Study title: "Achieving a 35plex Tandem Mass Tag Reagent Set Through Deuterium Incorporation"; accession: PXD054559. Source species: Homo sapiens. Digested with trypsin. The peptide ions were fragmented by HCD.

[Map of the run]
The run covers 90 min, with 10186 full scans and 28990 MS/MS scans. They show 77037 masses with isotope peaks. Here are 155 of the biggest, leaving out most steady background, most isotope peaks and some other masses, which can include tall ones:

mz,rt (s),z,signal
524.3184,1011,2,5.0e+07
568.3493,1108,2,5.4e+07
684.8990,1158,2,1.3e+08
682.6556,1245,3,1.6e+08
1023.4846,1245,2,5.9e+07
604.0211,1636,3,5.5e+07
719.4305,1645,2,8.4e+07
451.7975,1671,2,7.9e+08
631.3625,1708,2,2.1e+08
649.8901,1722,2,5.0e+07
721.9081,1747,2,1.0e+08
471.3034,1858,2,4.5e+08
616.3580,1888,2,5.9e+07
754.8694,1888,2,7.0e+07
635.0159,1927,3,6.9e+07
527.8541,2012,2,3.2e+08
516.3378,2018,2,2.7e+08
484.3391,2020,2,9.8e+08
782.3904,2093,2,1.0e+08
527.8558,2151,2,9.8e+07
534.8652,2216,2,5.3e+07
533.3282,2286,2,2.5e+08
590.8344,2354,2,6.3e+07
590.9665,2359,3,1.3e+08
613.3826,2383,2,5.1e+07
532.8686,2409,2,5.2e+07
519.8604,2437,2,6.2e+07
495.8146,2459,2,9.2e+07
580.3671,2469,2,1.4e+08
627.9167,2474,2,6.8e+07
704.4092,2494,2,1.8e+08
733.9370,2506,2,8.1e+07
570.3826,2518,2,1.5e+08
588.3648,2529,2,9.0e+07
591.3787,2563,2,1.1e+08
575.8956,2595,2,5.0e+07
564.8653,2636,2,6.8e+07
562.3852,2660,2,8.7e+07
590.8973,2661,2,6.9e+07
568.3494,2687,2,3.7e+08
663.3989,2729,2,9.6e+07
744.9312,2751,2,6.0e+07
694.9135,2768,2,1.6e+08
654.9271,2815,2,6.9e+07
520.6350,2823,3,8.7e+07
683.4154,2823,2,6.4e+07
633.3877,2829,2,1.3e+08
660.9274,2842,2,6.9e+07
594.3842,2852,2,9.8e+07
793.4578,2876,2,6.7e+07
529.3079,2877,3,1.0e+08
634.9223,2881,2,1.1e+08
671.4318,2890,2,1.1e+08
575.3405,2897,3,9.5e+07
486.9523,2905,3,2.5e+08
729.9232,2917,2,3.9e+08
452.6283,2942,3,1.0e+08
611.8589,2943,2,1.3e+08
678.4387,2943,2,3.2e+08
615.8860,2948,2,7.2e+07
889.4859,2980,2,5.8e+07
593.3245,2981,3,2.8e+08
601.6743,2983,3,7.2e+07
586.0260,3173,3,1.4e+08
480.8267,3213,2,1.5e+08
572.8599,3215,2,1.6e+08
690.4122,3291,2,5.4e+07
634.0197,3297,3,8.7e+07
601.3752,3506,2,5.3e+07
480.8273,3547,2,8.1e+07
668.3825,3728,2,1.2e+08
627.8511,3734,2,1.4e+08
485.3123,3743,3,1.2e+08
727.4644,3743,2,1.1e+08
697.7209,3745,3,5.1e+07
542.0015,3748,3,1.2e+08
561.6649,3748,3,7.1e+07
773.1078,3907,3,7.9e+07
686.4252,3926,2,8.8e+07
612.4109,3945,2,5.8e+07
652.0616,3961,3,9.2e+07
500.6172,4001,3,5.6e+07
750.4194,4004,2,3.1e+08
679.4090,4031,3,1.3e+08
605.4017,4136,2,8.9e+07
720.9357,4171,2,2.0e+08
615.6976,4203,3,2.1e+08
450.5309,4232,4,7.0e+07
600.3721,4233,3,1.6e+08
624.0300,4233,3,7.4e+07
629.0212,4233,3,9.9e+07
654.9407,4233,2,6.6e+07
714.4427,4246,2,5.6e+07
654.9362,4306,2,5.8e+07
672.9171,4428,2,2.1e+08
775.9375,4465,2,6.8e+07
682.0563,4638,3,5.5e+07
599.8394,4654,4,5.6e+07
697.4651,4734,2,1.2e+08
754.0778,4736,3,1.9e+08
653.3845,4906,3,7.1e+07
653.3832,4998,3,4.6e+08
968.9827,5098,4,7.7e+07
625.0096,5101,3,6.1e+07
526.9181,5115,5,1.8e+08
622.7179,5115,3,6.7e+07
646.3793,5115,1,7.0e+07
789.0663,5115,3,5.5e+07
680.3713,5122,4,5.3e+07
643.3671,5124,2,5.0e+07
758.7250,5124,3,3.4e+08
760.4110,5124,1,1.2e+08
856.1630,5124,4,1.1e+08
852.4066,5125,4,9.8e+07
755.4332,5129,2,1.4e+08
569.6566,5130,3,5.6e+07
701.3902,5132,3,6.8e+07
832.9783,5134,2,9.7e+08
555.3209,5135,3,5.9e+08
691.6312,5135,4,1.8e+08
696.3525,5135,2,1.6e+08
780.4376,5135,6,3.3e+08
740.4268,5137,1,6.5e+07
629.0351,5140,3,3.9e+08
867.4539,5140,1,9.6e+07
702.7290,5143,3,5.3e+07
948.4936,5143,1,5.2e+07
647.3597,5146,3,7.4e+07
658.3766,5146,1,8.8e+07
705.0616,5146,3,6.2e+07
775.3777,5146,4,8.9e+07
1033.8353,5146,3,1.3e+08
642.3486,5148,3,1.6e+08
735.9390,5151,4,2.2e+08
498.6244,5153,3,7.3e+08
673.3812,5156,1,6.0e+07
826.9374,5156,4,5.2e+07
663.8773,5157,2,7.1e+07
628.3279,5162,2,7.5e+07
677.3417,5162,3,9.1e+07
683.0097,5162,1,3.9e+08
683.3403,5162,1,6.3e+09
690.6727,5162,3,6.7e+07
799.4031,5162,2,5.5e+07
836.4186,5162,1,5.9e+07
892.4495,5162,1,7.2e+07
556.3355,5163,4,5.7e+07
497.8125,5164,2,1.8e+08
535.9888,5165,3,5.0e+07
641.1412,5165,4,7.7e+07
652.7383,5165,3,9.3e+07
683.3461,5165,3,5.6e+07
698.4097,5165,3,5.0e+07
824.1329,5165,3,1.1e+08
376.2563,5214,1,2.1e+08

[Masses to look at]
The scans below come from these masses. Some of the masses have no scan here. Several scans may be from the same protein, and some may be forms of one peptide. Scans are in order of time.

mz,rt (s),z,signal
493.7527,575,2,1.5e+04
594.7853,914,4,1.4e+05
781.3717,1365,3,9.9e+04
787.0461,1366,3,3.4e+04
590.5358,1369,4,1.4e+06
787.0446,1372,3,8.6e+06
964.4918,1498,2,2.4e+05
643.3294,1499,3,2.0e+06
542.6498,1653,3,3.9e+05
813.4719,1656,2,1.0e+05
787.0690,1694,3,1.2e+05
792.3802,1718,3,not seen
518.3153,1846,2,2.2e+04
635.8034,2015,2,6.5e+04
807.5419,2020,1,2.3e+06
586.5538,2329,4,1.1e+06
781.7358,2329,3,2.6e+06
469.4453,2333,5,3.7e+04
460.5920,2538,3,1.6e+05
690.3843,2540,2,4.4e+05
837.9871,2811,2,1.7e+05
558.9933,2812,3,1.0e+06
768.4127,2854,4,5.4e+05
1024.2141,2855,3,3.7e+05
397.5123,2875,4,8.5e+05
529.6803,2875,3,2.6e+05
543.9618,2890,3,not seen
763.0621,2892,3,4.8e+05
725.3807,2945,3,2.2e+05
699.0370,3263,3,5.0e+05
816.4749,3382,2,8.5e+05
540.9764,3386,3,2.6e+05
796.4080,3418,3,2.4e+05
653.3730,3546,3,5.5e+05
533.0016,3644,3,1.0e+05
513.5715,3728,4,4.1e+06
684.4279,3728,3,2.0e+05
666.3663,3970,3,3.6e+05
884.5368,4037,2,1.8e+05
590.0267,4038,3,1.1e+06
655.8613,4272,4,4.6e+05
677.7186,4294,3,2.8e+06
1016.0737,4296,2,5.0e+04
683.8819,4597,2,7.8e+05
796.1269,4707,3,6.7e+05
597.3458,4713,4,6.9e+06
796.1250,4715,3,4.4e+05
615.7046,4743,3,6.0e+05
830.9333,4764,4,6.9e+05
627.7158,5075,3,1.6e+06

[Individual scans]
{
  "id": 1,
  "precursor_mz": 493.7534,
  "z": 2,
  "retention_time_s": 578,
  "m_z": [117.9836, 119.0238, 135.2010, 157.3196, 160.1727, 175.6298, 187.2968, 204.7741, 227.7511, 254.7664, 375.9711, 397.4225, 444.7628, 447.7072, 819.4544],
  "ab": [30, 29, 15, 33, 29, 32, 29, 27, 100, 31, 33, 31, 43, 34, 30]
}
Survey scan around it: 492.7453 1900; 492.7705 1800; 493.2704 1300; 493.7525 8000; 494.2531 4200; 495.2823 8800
Annotated peaks: nothing assigned
Shortlist: not identified

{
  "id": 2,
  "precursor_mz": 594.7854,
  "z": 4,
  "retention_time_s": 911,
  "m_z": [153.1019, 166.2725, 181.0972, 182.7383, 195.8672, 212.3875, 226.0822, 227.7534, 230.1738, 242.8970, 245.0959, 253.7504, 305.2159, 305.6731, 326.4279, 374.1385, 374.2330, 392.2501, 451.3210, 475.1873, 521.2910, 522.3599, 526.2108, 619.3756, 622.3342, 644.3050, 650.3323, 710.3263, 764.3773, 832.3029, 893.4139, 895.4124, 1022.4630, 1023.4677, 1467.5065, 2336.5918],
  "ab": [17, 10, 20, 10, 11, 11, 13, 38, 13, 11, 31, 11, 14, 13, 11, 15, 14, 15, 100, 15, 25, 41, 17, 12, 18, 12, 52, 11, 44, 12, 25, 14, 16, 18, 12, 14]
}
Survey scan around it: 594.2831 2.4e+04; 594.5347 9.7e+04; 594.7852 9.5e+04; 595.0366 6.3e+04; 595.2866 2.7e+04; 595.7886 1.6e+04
Annotated peaks: 245.0959 (internal-PM(ox)), 305.2159 (cleaved tag), 374.1385 (internal-EPM(ox)), 392.2501 (b1), 451.3210 (y1), 475.1873 (internal-PM(ox)ET), 521.2910 (b2), 522.3599 (y2), 619.3756 (y3-NH3), 622.3342 (a3), 650.3323 (b3), 764.3773 (b4), 893.4139 (b5), 1022.4630 (b6), 1023.4677 (b6 iso1)
Shortlist: {"(tmtpro)-SEENEEPM(ox)ETDQNAK(tmtpro) at M+1": "near certain"}

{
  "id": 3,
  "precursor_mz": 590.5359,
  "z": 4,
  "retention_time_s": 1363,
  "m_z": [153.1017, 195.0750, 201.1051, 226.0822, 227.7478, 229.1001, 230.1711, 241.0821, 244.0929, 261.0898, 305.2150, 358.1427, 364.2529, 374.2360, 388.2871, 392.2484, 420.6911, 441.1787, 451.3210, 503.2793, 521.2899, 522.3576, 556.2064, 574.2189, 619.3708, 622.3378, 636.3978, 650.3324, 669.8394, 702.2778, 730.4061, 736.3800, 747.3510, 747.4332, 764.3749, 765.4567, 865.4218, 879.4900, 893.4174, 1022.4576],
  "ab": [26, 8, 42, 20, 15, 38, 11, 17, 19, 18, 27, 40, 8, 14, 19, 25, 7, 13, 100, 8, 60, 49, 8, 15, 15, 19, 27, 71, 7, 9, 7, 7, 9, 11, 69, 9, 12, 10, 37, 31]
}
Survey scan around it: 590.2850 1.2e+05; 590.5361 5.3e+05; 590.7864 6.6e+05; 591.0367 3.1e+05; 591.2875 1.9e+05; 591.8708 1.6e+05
Annotated peaks: 201.1051 (internal-PM-CO), 226.0822 (internal-EN-H2O), 229.1001 (internal-PM), 244.0929 (internal-EN), 261.0898 (internal-ME), 305.2150 (cleaved tag), 358.1427 (internal-EPM), 364.2529 (a1), 392.2484 (b1), 451.3210 (y1), 503.2793 (b2-H2O), 521.2899 (b2), 522.3576 (y2), 574.2189 (internal-PMETD), 619.3708 (y3-NH3), 622.3378 (a3), 636.3978 (y3), 650.3324 (b3), 702.2778 (internal-PMETDQ), 736.3800 (a4), 747.3510 (b4-NH3), 747.4332 (y4-NH3), 764.3749 (b4), 865.4218 (a5), 879.4900 (y5), 893.4174 (b5), 1022.4576 (b6)
Shortlist: {"(tmtpro)-SEENEEPMETDQNAK(tmtpro)": "near certain"}

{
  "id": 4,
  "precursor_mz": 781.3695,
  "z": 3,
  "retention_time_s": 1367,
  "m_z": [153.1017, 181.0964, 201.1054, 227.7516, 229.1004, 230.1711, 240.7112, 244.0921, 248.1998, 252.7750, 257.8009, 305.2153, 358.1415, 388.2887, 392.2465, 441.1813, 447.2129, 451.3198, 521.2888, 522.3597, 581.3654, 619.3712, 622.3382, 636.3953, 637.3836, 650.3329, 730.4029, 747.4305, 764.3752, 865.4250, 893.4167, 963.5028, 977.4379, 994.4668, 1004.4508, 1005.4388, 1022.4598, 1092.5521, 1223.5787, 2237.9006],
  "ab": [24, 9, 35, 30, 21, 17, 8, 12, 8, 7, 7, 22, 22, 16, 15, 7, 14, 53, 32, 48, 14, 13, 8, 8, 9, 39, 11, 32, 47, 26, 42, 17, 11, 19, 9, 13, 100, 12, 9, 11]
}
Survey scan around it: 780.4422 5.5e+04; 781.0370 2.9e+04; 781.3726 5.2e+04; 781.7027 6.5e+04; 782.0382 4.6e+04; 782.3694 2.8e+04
Annotated peaks: 201.1054 (internal-PM-CO), 229.1004 (internal-PM), 244.0921 (internal-EN), 305.2153 (cleaved tag), 358.1415 (internal-EPM), 392.2465 (b1), 451.3198 (y1), 521.2888 (b2), 522.3597 (y2), 619.3712 (y3-NH3), 622.3382 (a3), 636.3953 (y3), 650.3329 (b3), 730.4029 (y4-NH3), 747.4305 (y4), 764.3752 (b4), 865.4250 (a5), 893.4167 (b5), 963.5028 (y6), 994.4668 (a6), 1004.4508 (b6-H2O), 1005.4388 (b6-NH3), 1022.4598 (b6), 1092.5521 (y7), 1223.5787 (y8)
Shortlist: {"(tmtpro)-SEENEEPMETDQ(-nh3)NAK(tmtpro)": "toss-up", "(tmtpro)-SEENEEPMETDQN(-nh3)AK(tmtpro)": "long shot"}

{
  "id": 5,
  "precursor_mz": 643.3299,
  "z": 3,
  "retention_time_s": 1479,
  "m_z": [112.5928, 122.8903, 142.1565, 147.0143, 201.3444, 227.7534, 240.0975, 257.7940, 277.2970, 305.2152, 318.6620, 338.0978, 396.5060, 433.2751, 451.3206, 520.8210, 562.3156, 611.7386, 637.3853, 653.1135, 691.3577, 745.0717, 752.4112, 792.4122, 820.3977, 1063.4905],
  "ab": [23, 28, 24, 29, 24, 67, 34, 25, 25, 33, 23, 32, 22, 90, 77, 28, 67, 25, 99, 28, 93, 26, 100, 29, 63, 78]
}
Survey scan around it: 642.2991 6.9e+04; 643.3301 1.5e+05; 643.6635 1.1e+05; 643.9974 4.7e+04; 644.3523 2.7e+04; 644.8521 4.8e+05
Annotated peaks: 305.2152 (cleaved tag), 433.2751 (b1), 451.3206 (y1), 562.3156 (b2), 637.3853 (y3), 691.3577 (b3), 752.4112 (y4), 792.4122 (a4), 820.3977 (b4), 1063.4905 (b6)
Shortlist: {"(tmtpro)-QEEEQDLDGEK(tmtpro)": "near certain"}

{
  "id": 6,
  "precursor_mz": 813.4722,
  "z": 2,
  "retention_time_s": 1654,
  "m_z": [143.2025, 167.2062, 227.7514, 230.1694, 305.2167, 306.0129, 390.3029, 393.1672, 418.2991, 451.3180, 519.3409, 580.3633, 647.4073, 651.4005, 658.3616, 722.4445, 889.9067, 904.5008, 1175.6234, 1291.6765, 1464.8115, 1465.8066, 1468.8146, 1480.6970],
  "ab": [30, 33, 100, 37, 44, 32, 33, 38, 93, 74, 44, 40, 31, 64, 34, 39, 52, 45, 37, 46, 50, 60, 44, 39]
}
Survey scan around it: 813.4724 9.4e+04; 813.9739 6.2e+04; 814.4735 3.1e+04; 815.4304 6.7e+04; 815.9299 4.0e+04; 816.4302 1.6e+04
Annotated peaks: 305.2167 (cleaved tag), 390.3029 (a1), 418.2991 (b1), 451.3180 (y1), 519.3409 (b2), 580.3633 (y2), 647.4073 (b3), 651.4005 (y3), 722.4445 (y4), 904.5008 (b5), 1175.6234 (b8)
Shortlist: {"(tmtpro)-LTQQEAAEK(tmtpro)": "near certain"}

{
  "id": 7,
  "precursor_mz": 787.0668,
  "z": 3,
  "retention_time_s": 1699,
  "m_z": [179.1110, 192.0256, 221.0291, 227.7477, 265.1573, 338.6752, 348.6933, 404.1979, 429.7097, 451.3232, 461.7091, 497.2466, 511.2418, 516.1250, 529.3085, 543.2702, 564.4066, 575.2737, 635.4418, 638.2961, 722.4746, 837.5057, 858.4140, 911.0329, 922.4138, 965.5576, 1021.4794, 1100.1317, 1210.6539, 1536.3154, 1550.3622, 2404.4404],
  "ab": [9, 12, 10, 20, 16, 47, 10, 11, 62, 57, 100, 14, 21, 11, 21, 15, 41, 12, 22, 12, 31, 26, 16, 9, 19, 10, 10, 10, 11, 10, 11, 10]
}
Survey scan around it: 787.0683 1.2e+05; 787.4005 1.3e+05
Annotated peaks: 265.1573 (b2^2+), 338.6752 (b3^2+), 404.1979 (b4^2+), 451.3232 (y1), 461.7091 (b5^2+), 511.2418 (b6^2+), 529.3085 (b2), 564.4066 (y2), 575.2737 (b7^2+), 635.4418 (y3), 638.2961 (b9-H2O^2+), 722.4746 (y4), 837.5057 (y5), 858.4140 (b5-CH4SO), 922.4138 (b5), 965.5576 (y6), 1021.4794 (b6), 1210.6539 (y9)
Shortlist: {"(tmtpro)-SHM(ox)MDVQGSTQDSAIK(tmtpro)": "very likely", "(tmtpro)-SHMM(ox)DVQGSTQDSAIK(tmtpro)": "long shot"}

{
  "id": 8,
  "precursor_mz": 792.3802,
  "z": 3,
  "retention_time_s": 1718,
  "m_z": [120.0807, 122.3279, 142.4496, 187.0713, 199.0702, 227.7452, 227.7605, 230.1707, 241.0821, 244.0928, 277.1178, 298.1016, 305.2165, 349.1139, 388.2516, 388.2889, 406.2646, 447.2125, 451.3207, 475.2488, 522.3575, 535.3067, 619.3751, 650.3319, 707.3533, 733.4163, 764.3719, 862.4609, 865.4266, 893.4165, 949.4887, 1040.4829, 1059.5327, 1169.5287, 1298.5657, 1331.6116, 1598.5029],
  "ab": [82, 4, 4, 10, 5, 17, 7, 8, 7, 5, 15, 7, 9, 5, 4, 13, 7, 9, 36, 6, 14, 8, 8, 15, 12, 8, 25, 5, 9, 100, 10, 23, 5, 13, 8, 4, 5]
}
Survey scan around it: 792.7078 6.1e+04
Relative to scan 3, this peptide measures about 16.00 Da heavier. Recurring here: scan 3's b3, b4, b5, y1 and y2.
Annotated peaks: 305.2165 (cleaved tag), 451.3207 (y1), 522.3575 (y2), 619.3751 (y3-NH3), 650.3319 (b3), 764.3719 (b4), 862.4609 (y5-NH3), 865.4266 (a5), 893.4165 (b5)
Shortlist: {"(tmtpro)-SEENEEPM(ox)ETDQNAK(tmtpro)": "very likely"}

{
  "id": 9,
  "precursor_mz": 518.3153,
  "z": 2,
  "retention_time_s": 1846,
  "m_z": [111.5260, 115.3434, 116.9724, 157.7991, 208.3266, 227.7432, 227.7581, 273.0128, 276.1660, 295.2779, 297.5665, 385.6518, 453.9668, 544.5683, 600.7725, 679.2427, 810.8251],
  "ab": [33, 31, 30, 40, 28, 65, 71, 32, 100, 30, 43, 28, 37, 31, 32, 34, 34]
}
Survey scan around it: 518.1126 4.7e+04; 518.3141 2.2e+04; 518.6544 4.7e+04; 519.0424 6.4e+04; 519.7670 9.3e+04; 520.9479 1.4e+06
Annotated peaks: nothing assigned
Shortlist: no confident match

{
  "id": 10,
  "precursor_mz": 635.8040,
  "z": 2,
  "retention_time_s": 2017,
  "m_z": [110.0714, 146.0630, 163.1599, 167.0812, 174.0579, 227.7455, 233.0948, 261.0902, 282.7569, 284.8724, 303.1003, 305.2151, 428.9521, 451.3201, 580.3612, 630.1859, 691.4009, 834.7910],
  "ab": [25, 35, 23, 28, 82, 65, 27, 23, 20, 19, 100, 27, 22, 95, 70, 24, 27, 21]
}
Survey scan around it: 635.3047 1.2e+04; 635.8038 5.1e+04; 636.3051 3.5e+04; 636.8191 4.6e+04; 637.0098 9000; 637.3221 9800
Annotated peaks: 146.0630 (a1), 174.0579 (b1), 233.0948 (internal-EM-CO), 261.0902 (internal-EM), 303.1003 (b2), 305.2151 (cleaved tag), 451.3201 (y1), 580.3612 (y2), 691.4009 (y3-NH3)
Shortlist: {"(ac)-MEMEQEK(tmtpro)": "near certain"}

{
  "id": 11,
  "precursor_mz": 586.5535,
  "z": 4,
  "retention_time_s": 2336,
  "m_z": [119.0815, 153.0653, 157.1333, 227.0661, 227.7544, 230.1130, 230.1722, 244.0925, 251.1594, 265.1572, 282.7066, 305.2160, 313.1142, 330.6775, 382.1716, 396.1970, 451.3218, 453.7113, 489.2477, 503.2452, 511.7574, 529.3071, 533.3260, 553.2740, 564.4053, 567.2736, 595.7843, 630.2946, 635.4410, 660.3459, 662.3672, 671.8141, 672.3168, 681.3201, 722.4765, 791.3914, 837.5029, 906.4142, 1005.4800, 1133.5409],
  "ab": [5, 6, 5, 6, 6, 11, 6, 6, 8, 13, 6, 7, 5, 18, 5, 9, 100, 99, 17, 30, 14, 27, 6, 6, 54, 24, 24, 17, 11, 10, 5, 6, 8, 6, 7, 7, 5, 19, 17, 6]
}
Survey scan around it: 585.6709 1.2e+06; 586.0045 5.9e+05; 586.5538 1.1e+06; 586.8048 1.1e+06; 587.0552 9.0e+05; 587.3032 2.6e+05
Compared with scan 7, this peptide measures about 15.99 Da lighter. Recurring here: scan 7's b2, b2^2+, y1, y2, y3, y4 and y5. Moved by the same mass, divided by the ion's charge: scan 7's b3^2+ to 330.6775, b4^2+ to 396.1970, b5 to 906.4142, b5^2+ to 453.7113, b6 to 1005.4800.
Annotated peaks: 230.1130 (internal-TQ), 244.0925 (internal-QD), 265.1572 (b2^2+), 282.7066 (y2^2+), 305.2160 (cleaved tag), 330.6775 (b3^2+), 396.1970 (b4^2+), 451.3218 (y1), 453.7113 (b5^2+), 503.2452 (b6^2+), 529.3071 (b2), 564.4053 (y2), 567.2736 (b7^2+), 595.7843 (b8^2+), 630.2946 (b9-H2O^2+), 635.4410 (y3), 660.3459 (b3), 681.3201 (b10-NH3^2+), 722.4765 (y4), 791.3914 (b4), 837.5029 (y5), 906.4142 (b5), 1005.4800 (b6), 1133.5409 (b7)
Shortlist: {"(tmtpro)-SHMMDVQGSTQDSAIK(tmtpro)": "near certain"}

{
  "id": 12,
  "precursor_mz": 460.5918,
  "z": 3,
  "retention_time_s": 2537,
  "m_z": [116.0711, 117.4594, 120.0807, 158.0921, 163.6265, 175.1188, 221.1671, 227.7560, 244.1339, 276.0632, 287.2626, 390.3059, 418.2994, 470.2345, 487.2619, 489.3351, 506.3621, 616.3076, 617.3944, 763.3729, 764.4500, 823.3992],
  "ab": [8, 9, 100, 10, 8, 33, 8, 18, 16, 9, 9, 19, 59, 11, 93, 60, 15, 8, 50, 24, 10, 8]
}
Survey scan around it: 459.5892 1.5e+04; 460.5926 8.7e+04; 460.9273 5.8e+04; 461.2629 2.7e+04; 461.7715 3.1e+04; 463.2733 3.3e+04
Annotated peaks: 120.0807 (imm(F)), 158.0921 (y1-NH3), 175.1188 (y1), 244.1339 (y4^2+), 390.3059 (a1), 418.2994 (b1), 470.2345 (y4-NH3), 487.2619 (y4), 489.3351 (b2), 616.3076 (y5), 617.3944 (b3), 763.3729 (y6)
Shortlist: {"(tmtpro)-LAQFEPSQR": "near certain"}

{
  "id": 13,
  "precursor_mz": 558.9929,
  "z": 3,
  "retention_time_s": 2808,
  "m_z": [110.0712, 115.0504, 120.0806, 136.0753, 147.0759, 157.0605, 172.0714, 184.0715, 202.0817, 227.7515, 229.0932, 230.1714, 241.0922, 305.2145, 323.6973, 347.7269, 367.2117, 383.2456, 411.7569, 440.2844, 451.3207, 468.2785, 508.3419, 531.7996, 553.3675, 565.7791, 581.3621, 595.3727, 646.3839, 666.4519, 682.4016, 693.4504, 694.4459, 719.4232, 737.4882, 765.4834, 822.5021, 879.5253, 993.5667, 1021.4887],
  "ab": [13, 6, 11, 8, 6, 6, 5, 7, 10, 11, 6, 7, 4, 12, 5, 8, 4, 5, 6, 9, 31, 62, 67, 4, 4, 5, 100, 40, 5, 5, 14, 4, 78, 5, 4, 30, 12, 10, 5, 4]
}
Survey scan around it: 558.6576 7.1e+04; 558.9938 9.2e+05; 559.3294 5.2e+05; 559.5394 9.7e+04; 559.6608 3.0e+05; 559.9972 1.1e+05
Annotated peaks: 115.0504 (internal-GG), 136.0753 (imm(Y)), 172.0714 (internal-GN), 184.0715 (internal-NS-H2O), 202.0817 (internal-NS), 229.0932 (internal-GGN), 305.2145 (cleaved tag), 440.2844 (a1), 451.3207 (y1), 468.2785 (b1), 508.3419 (y2), 553.3675 (a2), 581.3621 (b2), 595.3727 (y3), 666.4519 (a3), 682.4016 (y4), 694.4459 (b3), 737.4882 (a4), 765.4834 (b4), 822.5021 (b5), 879.5253 (b6), 993.5667 (b7)
Shortlist: {"(tmtpro)-YILAGGNSSGK(tmtpro)": "near certain"}

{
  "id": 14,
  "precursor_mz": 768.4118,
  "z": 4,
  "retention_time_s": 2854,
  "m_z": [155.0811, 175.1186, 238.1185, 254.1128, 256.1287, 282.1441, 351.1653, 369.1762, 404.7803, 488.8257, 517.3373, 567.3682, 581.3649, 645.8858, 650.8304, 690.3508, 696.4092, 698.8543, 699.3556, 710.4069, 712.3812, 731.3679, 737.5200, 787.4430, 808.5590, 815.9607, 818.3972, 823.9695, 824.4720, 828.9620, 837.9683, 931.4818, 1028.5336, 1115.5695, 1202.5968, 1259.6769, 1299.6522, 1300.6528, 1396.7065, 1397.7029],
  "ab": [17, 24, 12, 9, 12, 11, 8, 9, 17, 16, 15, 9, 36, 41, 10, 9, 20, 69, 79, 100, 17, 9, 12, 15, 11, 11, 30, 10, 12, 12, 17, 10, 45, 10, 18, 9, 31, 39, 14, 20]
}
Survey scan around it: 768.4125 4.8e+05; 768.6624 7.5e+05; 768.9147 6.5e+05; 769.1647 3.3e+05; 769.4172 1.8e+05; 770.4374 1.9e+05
Annotated peaks: 155.0811 (internal-PG), 175.1186 (y1), 238.1185 (internal-PGT-H2O), 256.1287 (internal-PGT), 282.1441 (internal-PPS), 369.1762 (internal-PPSS), 404.7803 (b2^2+), 488.8257 (b4^2+), 517.3373 (b5^2+), 581.3649 (b6^2+), 645.8858 (b7^2+), 698.8543 (y13^2+), 699.3556 (y13^2+ iso1), 710.4069 (b8^2+), 731.3679 (y6), 737.5200 (b1), 787.4430 (b10^2+), 808.5590 (b2), 818.3972 (y7), 828.9620 (b11-H2O^2+), 837.9683 (b11^2+), 931.4818 (y8), 1028.5336 (y9), 1115.5695 (y10), 1202.5968 (y11), 1299.6522 (y12), 1300.6528 (y12 iso1), 1396.7065 (y13), 1397.7029 (y13 iso1)
Shortlist: {"(tmtpro)-K(tmtpro)APAGQEEPGTPPSSPLSAEQLDR": "near certain"}

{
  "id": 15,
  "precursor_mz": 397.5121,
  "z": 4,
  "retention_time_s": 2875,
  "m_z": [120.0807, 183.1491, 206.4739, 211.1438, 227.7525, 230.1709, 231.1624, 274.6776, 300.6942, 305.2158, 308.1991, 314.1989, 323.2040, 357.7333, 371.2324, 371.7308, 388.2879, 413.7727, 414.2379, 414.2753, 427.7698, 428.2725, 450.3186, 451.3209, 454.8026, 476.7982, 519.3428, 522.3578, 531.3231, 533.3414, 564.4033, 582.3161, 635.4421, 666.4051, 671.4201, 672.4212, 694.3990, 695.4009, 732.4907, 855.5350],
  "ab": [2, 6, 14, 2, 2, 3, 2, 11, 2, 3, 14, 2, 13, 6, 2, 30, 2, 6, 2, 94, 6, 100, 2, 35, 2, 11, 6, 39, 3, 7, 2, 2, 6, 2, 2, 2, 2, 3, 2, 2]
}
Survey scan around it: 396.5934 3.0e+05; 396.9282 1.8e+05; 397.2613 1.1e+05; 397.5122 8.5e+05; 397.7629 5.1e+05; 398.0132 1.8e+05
Annotated peaks: 183.1491 (internal-PI-CO), 211.1438 (internal-PI), 231.1624 (b1^2+), 274.6776 (b2^2+), 305.2158 (cleaved tag), 308.1991 (internal-PPI), 314.1989 (b3-H2O^2+), 323.2040 (b3^2+), 371.7308 (b4^2+), 428.2725 (b5^2+), 451.3209 (y1), 476.7982 (b6^2+), 522.3578 (y2), 531.3231 (b2-NH3), 533.3414 (b7^2+), 635.4421 (y3), 732.4907 (y4), 855.5350 (b5)
Shortlist: {"(tmtpro)-RSPPIPLAK(tmtpro)": "near certain"}

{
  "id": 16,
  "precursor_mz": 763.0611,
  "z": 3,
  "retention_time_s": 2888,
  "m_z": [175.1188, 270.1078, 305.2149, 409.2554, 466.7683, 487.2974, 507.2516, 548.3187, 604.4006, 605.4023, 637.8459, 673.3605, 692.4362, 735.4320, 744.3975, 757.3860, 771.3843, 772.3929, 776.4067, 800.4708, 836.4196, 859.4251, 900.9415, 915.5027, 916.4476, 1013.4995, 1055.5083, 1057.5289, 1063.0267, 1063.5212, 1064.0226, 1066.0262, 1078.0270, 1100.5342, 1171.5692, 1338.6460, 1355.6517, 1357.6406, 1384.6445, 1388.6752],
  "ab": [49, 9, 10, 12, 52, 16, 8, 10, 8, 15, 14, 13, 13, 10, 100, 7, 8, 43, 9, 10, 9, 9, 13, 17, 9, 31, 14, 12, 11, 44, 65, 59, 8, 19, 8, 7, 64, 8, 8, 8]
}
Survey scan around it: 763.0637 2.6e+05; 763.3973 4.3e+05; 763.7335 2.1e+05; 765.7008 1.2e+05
Annotated peaks: 175.1188 (y1), 270.1078 (internal-PGD), 305.2149 (cleaved tag), 409.2554 (b4^2+), 466.7683 (b5^2+), 487.2974 (y4), 507.2516 (y10^2+), 548.3187 (b2), 637.8459 (b9^2+), 673.3605 (y6), 744.3975 (y7), 757.3860 (precursor-NH3^3+), 772.3929 (b12^2+), 800.4708 (b4-NH3), 836.4196 (b14^2+), 859.4251 (y8), 900.9415 (b15^2+), 915.5027 (b5-NH3), 916.4476 (y9), 1013.4995 (y10), 1100.5342 (y11), 1171.5692 (y12), 1355.6517 (y14)
Shortlist: {"(tmtpro)-GWLRDPSASPGDAGEQAIR": "near certain"}

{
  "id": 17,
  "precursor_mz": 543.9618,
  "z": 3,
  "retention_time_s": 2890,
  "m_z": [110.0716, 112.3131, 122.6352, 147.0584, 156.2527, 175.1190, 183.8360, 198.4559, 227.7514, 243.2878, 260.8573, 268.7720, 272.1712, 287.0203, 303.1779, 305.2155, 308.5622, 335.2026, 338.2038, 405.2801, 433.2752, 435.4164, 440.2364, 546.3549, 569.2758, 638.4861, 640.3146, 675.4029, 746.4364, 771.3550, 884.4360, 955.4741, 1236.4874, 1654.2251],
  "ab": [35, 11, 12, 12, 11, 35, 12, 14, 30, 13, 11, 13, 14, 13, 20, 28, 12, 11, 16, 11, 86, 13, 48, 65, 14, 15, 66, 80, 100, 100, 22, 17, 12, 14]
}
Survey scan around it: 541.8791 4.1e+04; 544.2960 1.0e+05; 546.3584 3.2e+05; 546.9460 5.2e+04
Annotated peaks: 110.0716 (imm(H)), 175.1190 (y1), 303.1779 (y2), 305.2155 (cleaved tag), 405.2801 (a1), 433.2752 (b1), 440.2364 (y3), 546.3549 (b2), 569.2758 (y4), 640.3146 (y5), 675.4029 (b3), 746.4364 (b4), 771.3550 (y6), 884.4360 (y7), 955.4741 (y8)
Shortlist: {"(tmtpro)-QLEALMAEHQR": "near certain"}

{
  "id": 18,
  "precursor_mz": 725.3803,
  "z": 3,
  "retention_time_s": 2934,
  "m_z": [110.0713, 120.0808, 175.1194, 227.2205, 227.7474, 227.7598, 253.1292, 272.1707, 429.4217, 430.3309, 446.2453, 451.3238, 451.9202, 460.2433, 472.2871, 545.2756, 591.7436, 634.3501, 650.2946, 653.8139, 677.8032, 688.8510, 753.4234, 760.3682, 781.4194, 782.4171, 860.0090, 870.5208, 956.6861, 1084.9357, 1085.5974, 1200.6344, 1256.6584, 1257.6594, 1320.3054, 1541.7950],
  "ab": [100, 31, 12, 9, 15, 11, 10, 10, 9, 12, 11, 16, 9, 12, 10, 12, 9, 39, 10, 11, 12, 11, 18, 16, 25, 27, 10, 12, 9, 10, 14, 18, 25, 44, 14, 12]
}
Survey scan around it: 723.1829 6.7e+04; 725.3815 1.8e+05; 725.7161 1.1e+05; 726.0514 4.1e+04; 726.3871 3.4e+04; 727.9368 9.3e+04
Annotated peaks: 110.0713 (imm(H)), 120.0808 (imm(F)), 175.1194 (y1), 272.1707 (y2), 472.2871 (y4), 545.2756 (b8^2+), 634.3501 (b4), 688.8510 (y13-NH3^2+), 753.4234 (y7-NH3), 781.4194 (b5), 1085.5974 (y10), 1256.6584 (y12)
Shortlist: {"(tmtpro)-SGQGFHGNSEVNAILSPR": "very likely"}

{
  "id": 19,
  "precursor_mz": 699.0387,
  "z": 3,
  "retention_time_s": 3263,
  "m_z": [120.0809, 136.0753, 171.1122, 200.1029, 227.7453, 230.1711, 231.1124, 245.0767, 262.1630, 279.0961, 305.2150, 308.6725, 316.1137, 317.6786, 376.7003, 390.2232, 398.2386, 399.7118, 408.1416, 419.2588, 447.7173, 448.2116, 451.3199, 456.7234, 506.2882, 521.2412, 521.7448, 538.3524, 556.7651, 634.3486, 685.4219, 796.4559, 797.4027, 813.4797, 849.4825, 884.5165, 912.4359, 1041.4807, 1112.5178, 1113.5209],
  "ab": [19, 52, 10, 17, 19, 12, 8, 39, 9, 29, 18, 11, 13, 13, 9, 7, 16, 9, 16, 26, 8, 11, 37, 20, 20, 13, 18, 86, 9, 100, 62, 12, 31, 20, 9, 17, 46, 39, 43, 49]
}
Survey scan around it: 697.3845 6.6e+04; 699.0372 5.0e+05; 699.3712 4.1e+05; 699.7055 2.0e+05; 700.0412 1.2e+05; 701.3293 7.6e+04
Annotated peaks: 120.0809 (imm(F)), 136.0753 (imm(Y)), 171.1122 (internal-AV), 200.1029 (internal-AQ), 245.0767 (internal-DE), 279.0961 (internal-YD), 305.2150 (cleaved tag), 316.1137 (internal-DEA), 398.2386 (y4-H2O^2+), 408.1416 (internal-YDE), 419.2588 (b1), 451.3199 (y1), 506.2882 (b2), 538.3524 (y2), 634.3486 (b3), 685.4219 (y3), 796.4559 (y4-NH3), 813.4797 (y4), 884.5165 (y5), 912.4359 (b5), 1041.4807 (b6), 1112.5178 (b7), 1113.5209 (b7 iso1)
Shortlist: {"(tmtpro)-NSQYDEAVAQFSK(tmtpro)": "near certain"}

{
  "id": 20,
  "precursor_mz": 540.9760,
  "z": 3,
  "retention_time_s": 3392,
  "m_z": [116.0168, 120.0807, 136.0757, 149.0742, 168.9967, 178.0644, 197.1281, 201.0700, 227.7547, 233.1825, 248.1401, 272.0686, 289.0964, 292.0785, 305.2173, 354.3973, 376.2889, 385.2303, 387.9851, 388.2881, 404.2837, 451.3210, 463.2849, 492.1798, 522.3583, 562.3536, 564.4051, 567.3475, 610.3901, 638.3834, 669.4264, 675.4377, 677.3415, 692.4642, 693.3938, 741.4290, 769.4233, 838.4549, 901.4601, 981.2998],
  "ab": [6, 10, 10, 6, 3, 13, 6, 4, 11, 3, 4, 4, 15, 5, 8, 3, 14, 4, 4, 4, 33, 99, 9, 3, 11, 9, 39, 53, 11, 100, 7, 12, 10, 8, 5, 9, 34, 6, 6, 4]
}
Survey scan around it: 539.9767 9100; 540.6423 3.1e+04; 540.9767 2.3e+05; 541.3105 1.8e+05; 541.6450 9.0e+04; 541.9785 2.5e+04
Annotated peaks: 136.0757 (imm(Y)), 289.0964 (internal-C(cam)Q), 292.0785 (internal-MC(cam)), 305.2173 (cleaved tag), 376.2889 (a1), 404.2837 (b1), 451.3210 (y1), 564.4051 (y2), 567.3475 (b2), 610.3901 (a3), 638.3834 (b3), 675.4377 (y3-NH3), 692.4642 (y3), 741.4290 (a4), 769.4233 (b4)
Shortlist: {"(tmtpro)-VYAMC(cam)QIK(tmtpro)": "near certain"}

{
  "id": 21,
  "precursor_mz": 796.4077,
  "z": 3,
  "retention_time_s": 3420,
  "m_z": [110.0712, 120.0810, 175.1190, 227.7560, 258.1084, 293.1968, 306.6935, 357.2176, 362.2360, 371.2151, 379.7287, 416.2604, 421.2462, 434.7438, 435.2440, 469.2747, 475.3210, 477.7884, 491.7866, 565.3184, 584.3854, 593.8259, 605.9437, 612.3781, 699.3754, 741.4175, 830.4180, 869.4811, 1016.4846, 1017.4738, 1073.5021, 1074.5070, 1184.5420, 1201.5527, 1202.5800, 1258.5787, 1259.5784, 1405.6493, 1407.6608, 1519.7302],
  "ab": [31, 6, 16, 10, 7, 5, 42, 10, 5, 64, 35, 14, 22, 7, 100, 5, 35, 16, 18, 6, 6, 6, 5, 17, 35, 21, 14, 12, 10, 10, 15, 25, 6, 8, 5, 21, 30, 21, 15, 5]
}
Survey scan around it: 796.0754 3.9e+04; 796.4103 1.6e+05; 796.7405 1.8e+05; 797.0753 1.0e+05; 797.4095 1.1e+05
Annotated peaks: 110.0712 (imm(H)), 120.0810 (imm(F)), 175.1190 (y1), 258.1084 (internal-EQ), 306.6935 (b3^2+), 362.2360 (b1), 371.2151 (b4^2+), 416.2604 (y4), 435.2440 (b5^2+), 475.3210 (b2), 491.7866 (b6^2+), 565.3184 (b7^2+), 584.3854 (a3), 593.8259 (b8^2+), 612.3781 (b3), 699.3754 (y7), 741.4175 (b4), 830.4180 (y8), 869.4811 (b5), 1016.4846 (y10), 1073.5021 (y11), 1184.5420 (y12-NH3), 1201.5527 (y12), 1258.5787 (y13), 1259.5784 (y13 iso1), 1405.6493 (y14)
Shortlist: {"(tmtpro)-GLHEQIFGQGGEMPGEAAVR": "near certain"}

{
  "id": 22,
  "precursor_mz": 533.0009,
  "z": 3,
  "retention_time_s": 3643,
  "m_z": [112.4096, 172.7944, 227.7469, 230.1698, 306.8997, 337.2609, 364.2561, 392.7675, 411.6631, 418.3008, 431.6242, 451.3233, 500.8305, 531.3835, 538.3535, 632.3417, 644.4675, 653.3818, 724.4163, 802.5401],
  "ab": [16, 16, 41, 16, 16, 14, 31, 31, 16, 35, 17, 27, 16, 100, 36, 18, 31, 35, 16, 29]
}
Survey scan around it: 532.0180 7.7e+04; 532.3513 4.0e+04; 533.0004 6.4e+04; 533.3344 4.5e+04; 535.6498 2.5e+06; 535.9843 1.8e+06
Annotated peaks: 418.3008 (b1), 451.3233 (y1), 531.3835 (b2), 538.3535 (y2), 644.4675 (b3), 653.3818 (y3), 724.4163 (y4), 802.5401 (b5)
Shortlist: {"(tmtpro)-ILITGAADSK(tmtpro)": "near certain"}

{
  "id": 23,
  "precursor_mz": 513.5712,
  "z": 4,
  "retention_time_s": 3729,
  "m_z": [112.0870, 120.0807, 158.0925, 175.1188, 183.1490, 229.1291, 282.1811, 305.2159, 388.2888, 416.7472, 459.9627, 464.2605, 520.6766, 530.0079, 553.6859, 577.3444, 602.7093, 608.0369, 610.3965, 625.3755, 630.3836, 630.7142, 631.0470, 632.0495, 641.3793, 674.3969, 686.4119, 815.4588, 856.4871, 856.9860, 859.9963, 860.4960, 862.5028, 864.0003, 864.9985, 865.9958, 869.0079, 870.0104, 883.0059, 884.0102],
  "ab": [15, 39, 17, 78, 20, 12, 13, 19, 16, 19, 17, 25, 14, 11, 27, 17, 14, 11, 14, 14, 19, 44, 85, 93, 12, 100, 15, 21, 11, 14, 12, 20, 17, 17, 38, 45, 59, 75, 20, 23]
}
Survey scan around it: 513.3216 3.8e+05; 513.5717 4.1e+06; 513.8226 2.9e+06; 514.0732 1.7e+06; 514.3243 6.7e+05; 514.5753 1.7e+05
Annotated peaks: 112.0870 (imm(R-NH3)), 120.0807 (imm(F)), 158.0925 (y1-NH3), 175.1188 (y1), 229.1291 (y2-NH3), 282.1811 (internal-PIA), 305.2159 (cleaved tag), 416.7472 (b4^2+), 459.9627 (b6^3+), 464.2605 (y4), 530.0079 (b8^3+), 553.6859 (b9^3+), 577.3444 (y5), 602.7093 (b10^3+), 610.3965 (y8^2+), 674.3969 (y6), 686.4119 (b3-NH3), 815.4588 (b4-NH3)
Shortlist: {"(tmtpro)-LREELK(tmtpro)PIAFAR": "near certain"}

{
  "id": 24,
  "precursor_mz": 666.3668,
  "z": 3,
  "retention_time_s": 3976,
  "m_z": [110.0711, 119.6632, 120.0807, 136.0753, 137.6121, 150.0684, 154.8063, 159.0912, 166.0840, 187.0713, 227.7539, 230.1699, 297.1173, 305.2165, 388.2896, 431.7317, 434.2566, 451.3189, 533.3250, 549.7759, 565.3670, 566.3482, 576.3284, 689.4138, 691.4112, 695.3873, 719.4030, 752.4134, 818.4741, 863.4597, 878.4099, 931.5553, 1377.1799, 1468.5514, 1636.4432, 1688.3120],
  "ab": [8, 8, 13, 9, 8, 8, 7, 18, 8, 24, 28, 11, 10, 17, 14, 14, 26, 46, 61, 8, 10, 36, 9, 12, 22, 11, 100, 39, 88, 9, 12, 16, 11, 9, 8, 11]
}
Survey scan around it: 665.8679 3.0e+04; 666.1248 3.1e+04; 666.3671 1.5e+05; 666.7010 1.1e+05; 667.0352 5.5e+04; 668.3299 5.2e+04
Annotated peaks: 159.0912 (imm(W)), 187.0713 (internal-GE), 305.2165 (cleaved tag), 431.7317 (y5-H2O^2+), 434.2566 (b1), 451.3189 (y1), 533.3250 (b2), 566.3482 (y2), 691.4112 (a3), 695.3873 (y3), 719.4030 (b3), 752.4134 (y4), 818.4741 (b4), 931.5553 (b5)
Shortlist: {"(tmtpro)-EVWVIGEQGEDK(tmtpro)": "near certain"}

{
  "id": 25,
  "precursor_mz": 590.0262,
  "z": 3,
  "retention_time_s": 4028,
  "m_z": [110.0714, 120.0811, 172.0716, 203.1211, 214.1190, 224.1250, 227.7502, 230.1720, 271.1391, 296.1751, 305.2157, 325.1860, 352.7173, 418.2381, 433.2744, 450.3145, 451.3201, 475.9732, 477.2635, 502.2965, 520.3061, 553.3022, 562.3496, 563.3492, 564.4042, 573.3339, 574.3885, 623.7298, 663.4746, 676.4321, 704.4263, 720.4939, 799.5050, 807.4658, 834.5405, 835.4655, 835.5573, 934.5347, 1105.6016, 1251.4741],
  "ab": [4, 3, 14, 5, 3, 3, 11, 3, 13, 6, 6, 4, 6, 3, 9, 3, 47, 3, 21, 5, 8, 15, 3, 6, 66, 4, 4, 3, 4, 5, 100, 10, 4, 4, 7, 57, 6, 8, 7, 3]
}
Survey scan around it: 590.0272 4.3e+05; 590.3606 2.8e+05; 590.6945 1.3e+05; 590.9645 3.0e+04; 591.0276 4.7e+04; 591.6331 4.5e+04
Annotated peaks: 172.0716 (internal-NG), 214.1190 (internal-VN), 271.1391 (internal-VNG), 305.2157 (cleaved tag), 433.2744 (b1), 451.3201 (y1), 502.2965 (b2-H2O), 520.3061 (b2), 563.3492 (a3), 564.4042 (y2), 573.3339 (b3-H2O), 663.4746 (y3), 676.4321 (a4), 704.4263 (b4), 720.4939 (y4), 834.5405 (y5), 835.4655 (b5), 934.5347 (b6), 1105.6016 (b8)
Shortlist: {"(tmtpro)-QSALMVNGVLK(tmtpro)": "near certain"}

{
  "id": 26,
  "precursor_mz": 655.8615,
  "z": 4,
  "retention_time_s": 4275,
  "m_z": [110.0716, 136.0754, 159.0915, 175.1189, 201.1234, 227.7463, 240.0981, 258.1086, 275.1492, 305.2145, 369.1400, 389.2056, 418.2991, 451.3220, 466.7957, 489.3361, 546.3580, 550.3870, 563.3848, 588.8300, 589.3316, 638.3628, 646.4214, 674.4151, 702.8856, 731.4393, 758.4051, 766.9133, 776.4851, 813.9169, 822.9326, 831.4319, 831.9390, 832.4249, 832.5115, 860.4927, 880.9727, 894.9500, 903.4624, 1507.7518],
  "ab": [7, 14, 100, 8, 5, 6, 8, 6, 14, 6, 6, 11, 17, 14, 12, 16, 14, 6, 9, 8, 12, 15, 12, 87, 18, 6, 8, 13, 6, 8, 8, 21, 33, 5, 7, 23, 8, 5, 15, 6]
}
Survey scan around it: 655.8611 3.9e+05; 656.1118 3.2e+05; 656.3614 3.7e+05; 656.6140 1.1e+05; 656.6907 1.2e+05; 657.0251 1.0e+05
Annotated peaks: 159.0915 (imm(W)), 240.0981 (internal-EQ-H2O), 258.1086 (internal-EQ), 305.2145 (cleaved tag), 418.2991 (b1), 451.3220 (y1), 466.7957 (y5^2+), 489.3361 (b2), 546.3580 (b3), 550.3870 (y2), 588.8300 (y7^2+), 589.3316 (y7^2+ iso1), 638.3628 (y8^2+), 646.4214 (a4), 674.4151 (b4), 702.8856 (y9^2+), 758.4051 (y10-NH3^2+), 766.9133 (y10^2+), 776.4851 (y4), 822.9326 (y11-NH3^2+), 831.4319 (y11^2+), 831.9390 (y11^2+ iso1), 860.4927 (b5), 880.9727 (y12^2+)
Shortlist: {"(tmtpro)-LAGQWVEQEVEDRPEVK(tmtpro)": "near certain"}

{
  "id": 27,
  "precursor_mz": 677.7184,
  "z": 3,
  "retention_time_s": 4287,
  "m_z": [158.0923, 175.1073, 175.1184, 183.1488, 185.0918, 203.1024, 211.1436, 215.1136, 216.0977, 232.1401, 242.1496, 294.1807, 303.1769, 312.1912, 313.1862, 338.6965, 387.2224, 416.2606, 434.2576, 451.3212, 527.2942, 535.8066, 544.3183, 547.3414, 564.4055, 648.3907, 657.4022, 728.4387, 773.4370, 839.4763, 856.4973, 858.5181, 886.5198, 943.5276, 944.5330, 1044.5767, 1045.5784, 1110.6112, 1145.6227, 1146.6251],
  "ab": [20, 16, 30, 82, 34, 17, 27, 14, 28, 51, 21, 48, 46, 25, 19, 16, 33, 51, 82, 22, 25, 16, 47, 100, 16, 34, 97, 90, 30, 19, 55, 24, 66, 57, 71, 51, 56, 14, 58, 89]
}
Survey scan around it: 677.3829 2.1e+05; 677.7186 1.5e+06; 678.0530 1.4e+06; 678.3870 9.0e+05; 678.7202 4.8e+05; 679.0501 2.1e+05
Annotated peaks: 158.0923 (y1-NH3), 175.1073 (internal-TT-CO), 175.1184 (y1), 183.1488 (internal-PI-CO), 185.0918 (internal-TT-H2O), 203.1024 (internal-TT), 211.1436 (internal-PI), 215.1136 (y2-NH3), 216.0977 (internal-SQ), 232.1401 (y2), 242.1496 (internal-LQ), 294.1807 (internal-PIT-H2O), 303.1769 (y3), 312.1912 (internal-PIT), 313.1862 (internal-QAL), 416.2606 (y4), 434.2576 (b1), 527.2942 (y5-NH3), 544.3183 (y5), 547.3414 (b2), 648.3907 (a3), 657.4022 (y6), 728.4387 (y7), 773.4370 (b4), 839.4763 (y8-NH3), 856.4973 (y8), 858.5181 (a5), 886.5198 (b5), 943.5276 (y9), 1044.5767 (y10), 1045.5784 (y10 iso1), 1145.6227 (y11)
Shortlist: {"(tmtpro)-ELEPITTSQALQIAGR": "near certain"}

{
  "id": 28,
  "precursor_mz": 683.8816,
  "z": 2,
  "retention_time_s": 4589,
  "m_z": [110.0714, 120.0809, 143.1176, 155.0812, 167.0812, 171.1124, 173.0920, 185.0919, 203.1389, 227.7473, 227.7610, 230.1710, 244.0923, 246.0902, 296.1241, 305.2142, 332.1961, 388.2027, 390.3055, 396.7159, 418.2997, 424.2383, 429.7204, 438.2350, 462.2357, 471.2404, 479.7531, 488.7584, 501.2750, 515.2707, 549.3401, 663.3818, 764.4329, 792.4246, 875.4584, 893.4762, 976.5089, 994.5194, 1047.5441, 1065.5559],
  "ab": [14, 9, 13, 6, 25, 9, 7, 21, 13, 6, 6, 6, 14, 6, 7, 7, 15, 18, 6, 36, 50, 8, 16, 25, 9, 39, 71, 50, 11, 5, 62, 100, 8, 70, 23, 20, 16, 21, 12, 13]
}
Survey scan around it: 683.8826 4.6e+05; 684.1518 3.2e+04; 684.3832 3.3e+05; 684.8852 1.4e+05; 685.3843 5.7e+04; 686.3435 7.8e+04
Annotated peaks: 143.1176 (internal-AV-CO), 155.0812 (internal-TA-H2O), 171.1124 (internal-AV), 173.0920 (internal-TA), 203.1389 (y2), 244.0923 (internal-NE), 246.0902 (internal-MN), 305.2142 (cleaved tag), 390.3055 (a1), 418.2997 (b1), 549.3401 (b2), 663.3818 (b3), 764.4329 (a4), 792.4246 (b4), 875.4584 (b5-H2O), 893.4762 (b5), 976.5089 (b6-H2O), 994.5194 (b6), 1047.5441 (b7-H2O), 1065.5559 (b7)
Shortlist: {"(tmtpro)-LMNETTAVAL": "near certain"}

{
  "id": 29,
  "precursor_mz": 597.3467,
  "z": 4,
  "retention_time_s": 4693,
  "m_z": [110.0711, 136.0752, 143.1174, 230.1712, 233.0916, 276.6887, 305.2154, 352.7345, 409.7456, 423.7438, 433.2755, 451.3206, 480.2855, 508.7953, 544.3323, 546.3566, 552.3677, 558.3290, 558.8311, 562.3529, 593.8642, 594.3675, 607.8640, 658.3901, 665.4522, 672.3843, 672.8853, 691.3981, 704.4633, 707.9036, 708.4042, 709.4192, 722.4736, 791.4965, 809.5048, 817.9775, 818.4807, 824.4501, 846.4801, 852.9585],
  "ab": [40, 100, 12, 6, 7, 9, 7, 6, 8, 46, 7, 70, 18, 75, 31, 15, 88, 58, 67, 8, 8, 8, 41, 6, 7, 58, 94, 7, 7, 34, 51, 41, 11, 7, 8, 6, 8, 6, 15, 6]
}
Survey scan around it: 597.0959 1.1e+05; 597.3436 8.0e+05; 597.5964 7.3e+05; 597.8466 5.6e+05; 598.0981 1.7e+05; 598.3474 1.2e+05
Annotated peaks: 110.0711 (imm(H)), 136.0752 (imm(Y)), 276.6887 (y2^2+), 305.2154 (cleaved tag), 352.7345 (y4-H2O^2+), 423.7438 (b4^2+), 433.2755 (b1), 451.3206 (y1), 480.2855 (b5^2+), 508.7953 (b6^2+), 546.3566 (b2), 552.3677 (y2), 558.3290 (b7^2+), 558.8311 (b7^2+ iso1), 607.8640 (b8^2+), 665.4522 (y3), 672.3843 (b9^2+), 672.8853 (b9^2+ iso1), 704.4633 (y4-H2O), 707.9036 (b10^2+), 708.4042 (b10^2+ iso1), 709.4192 (b3), 722.4736 (y4), 791.4965 (y5-H2O), 809.5048 (y5), 818.4807 (a4), 846.4801 (b4)
Shortlist: {"(tmtpro)-QLYHLGVVEAYSGLTK(tmtpro)": "near certain"}

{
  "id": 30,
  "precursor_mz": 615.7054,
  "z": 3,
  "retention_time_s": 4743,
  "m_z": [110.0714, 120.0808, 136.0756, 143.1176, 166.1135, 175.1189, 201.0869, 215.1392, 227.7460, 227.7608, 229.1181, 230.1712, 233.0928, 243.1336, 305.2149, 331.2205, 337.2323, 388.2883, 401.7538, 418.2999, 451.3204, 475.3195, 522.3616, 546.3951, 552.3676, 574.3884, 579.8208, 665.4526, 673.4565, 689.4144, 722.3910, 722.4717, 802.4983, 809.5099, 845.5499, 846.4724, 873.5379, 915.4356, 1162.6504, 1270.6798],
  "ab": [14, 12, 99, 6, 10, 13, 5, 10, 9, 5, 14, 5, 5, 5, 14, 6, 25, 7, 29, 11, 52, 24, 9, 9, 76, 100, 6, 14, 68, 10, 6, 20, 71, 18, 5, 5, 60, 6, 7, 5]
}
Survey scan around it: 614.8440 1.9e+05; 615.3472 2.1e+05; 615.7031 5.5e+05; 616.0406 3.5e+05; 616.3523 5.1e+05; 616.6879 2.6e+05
Relative to scan 29, this peptide measures about 541.26 Da lighter. The peaks in common include that scan's y1, y2, y3, y4 and y5.
Annotated peaks: 136.0756 (imm(Y)), 201.0869 (internal-EA), 215.1392 (internal-LT), 229.1181 (internal-VE), 305.2149 (cleaved tag), 418.2999 (b1), 451.3204 (y1), 475.3195 (b2), 546.3951 (a3), 552.3676 (y2), 574.3884 (b3), 665.4526 (y3), 673.4565 (b4), 722.4717 (y4), 802.4983 (b5), 809.5099 (y5), 873.5379 (b6), 1162.6504 (b9-H2O)
Shortlist: {"(tmtpro)-LGVVEAYSGLTK(tmtpro)": "near certain"}

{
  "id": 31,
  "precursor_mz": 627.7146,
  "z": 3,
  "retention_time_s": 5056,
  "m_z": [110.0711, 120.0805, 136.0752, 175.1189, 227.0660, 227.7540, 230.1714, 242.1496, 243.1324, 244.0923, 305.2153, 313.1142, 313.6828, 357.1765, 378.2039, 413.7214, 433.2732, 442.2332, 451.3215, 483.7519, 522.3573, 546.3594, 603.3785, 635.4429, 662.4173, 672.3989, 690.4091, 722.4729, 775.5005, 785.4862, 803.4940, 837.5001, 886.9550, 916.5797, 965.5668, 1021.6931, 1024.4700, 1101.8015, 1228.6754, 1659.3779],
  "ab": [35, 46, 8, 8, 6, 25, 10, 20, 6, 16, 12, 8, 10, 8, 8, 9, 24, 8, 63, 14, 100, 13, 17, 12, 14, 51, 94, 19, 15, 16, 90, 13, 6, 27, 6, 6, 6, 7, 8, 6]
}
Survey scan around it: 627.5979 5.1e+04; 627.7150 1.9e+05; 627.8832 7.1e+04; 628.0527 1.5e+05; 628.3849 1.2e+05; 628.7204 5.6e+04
Annotated peaks: 242.1496 (internal-LQ), 244.0923 (internal-QD), 305.2153 (cleaved tag), 357.1765 (internal-LQD), 433.2732 (b1), 451.3215 (y1), 522.3573 (y2), 546.3594 (b2), 603.3785 (b3), 635.4429 (y3), 662.4173 (a4), 672.3989 (b4-H2O), 690.4091 (b4), 722.4729 (y4), 775.5005 (a5), 785.4862 (b5-H2O), 803.4940 (b5), 837.5001 (y5), 916.5797 (b6), 965.5668 (y6), 1228.6754 (b9-H2O)
Shortlist: {"(tmtpro)-QLGSILQDSLAK(tmtpro)": "near certain"}

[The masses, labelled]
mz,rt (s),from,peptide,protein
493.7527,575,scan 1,not assigned,-
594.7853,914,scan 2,(tmtpro)-SEENEEPM(ox)ETDQNAK(tmtpro) at M+1,HSPA4
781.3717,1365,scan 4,(tmtpro)-SEENEEPMETDQ(-nh3)NAK(tmtpro) (only a guess),"HSPA4, if the peptide is right"
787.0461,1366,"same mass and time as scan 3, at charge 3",(tmtpro)-SEENEEPMETDQNAK(tmtpro),HSPA4
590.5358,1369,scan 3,(tmtpro)-SEENEEPMETDQNAK(tmtpro),HSPA4
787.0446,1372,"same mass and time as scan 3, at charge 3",(tmtpro)-SEENEEPMETDQNAK(tmtpro),HSPA4
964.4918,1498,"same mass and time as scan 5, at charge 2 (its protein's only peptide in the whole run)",(tmtpro)-QEEEQDLDGEK(tmtpro),MXRA7 (rests on one peptide)
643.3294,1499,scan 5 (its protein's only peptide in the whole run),(tmtpro)-QEEEQDLDGEK(tmtpro),MXRA7 (rests on one peptide)
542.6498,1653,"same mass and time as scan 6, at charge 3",(tmtpro)-LTQQEAAEK(tmtpro),POLG
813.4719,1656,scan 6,(tmtpro)-LTQQEAAEK(tmtpro),POLG
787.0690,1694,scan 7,(tmtpro)-SHM(ox)MDVQGSTQDSAIK(tmtpro) (site uncertain),PDIA4
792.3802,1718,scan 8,(tmtpro)-SEENEEPM(ox)ETDQNAK(tmtpro),HSPA4
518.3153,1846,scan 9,not assigned,-
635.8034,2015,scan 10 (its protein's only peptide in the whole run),(ac)-MEMEQEK(tmtpro),NADK (rests on one peptide)
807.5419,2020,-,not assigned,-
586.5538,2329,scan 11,(tmtpro)-SHMMDVQGSTQDSAIK(tmtpro),PDIA4
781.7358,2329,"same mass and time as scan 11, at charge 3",(tmtpro)-SHMMDVQGSTQDSAIK(tmtpro),PDIA4
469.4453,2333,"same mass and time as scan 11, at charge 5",(tmtpro)-SHMMDVQGSTQDSAIK(tmtpro),PDIA4
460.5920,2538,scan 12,(tmtpro)-LAQFEPSQR,DHX9
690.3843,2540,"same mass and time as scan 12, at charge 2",(tmtpro)-LAQFEPSQR,DHX9
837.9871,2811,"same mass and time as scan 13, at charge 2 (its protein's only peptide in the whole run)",(tmtpro)-YILAGGNSSGK(tmtpro),WDR76 (rests on one peptide)
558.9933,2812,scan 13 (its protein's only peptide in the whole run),(tmtpro)-YILAGGNSSGK(tmtpro),WDR76 (rests on one peptide)
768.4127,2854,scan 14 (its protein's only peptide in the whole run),(tmtpro)-K(tmtpro)APAGQEEPGTPPSSPLSAEQLDR,UNG (rests on one peptide)
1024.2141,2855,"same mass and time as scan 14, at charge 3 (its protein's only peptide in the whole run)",(tmtpro)-K(tmtpro)APAGQEEPGTPPSSPLSAEQLDR,UNG (rests on one peptide)
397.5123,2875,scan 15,(tmtpro)-RSPPIPLAK(tmtpro),PDIA4
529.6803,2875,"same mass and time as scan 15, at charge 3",(tmtpro)-RSPPIPLAK(tmtpro),PDIA4
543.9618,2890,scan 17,(tmtpro)-QLEALMAEHQR,PCM1
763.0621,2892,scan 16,(tmtpro)-GWLRDPSASPGDAGEQAIR,VCL
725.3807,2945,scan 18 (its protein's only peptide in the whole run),(tmtpro)-SGQGFHGNSEVNAILSPR,PUM2 (rests on one peptide)
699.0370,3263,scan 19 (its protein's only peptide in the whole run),(tmtpro)-NSQYDEAVAQFSK(tmtpro),NASP (rests on one peptide)
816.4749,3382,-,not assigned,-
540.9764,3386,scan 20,(tmtpro)-VYAMC(cam)QIK(tmtpro),SEC24B
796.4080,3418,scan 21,(tmtpro)-GLHEQIFGQGGEMPGEAAVR,POLG
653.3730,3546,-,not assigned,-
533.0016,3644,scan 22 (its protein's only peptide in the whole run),(tmtpro)-ILITGAADSK(tmtpro),WDTC1 (rests on one peptide)
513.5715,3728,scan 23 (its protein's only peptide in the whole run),(tmtpro)-LREELK(tmtpro)PIAFAR,DBT (rests on one peptide)
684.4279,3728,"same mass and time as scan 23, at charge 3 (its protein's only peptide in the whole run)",(tmtpro)-LREELK(tmtpro)PIAFAR,DBT (rests on one peptide)
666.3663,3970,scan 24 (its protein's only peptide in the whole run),(tmtpro)-EVWVIGEQGEDK(tmtpro),UEVLD (rests on one peptide)
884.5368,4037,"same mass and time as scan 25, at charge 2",(tmtpro)-QSALMVNGVLK(tmtpro),SMARCA4
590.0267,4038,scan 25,(tmtpro)-QSALMVNGVLK(tmtpro),SMARCA4
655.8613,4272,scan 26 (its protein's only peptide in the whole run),(tmtpro)-LAGQWVEQEVEDRPEVK(tmtpro),ZNHIT6 (rests on one peptide)
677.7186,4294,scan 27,(tmtpro)-ELEPITTSQALQIAGR,SUPV3L1
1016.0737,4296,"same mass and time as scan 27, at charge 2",(tmtpro)-ELEPITTSQALQIAGR,SUPV3L1
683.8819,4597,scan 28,(tmtpro)-LMNETTAVAL,HSPA4 (or a close relative)
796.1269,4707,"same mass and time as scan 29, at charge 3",(tmtpro)-QLYHLGVVEAYSGLTK(tmtpro),DHX9
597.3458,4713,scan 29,(tmtpro)-QLYHLGVVEAYSGLTK(tmtpro),DHX9
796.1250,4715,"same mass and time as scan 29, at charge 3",(tmtpro)-QLYHLGVVEAYSGLTK(tmtpro),DHX9
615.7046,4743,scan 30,(tmtpro)-LGVVEAYSGLTK(tmtpro),DHX9
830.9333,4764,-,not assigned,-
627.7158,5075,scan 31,(tmtpro)-QLGSILQDSLAK(tmtpro),PCM1

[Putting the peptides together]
- Scans 2, 3, 8 and 28: 2 peptides of Heat shock 70 kDa protein 4 (HSPA4, P34932). These scans cover residues 170-179 and 503-517 of its 840 residues. 1 of the peptides could also come from a close relative. Scan 4 may belong here too.
- Scans 6 and 21: 2 peptides of DNA polymerase subunit gamma-1 (POLG, P54098). These scans cover residues 82-101 and 973-981 of its 1239 residues.
- Scans 7, 11 and 15: 2 peptides of Protein disulfide-isomerase A4 (PDIA4, P13667). These scans cover residues 226-234 and 371-386 of its 645 residues.
- Scans 12, 29 and 30: 3 peptides of ATP-dependent RNA helicase A (DHX9, Q08211). These scans cover residues 249-264 and 315-323 of its 1270 residues.
- Scans 17 and 31: 2 peptides of Pericentriolar material 1 protein (PCM1, Q15154). These scans cover residues 842-852 and 1648-1659 of its 2024 residues.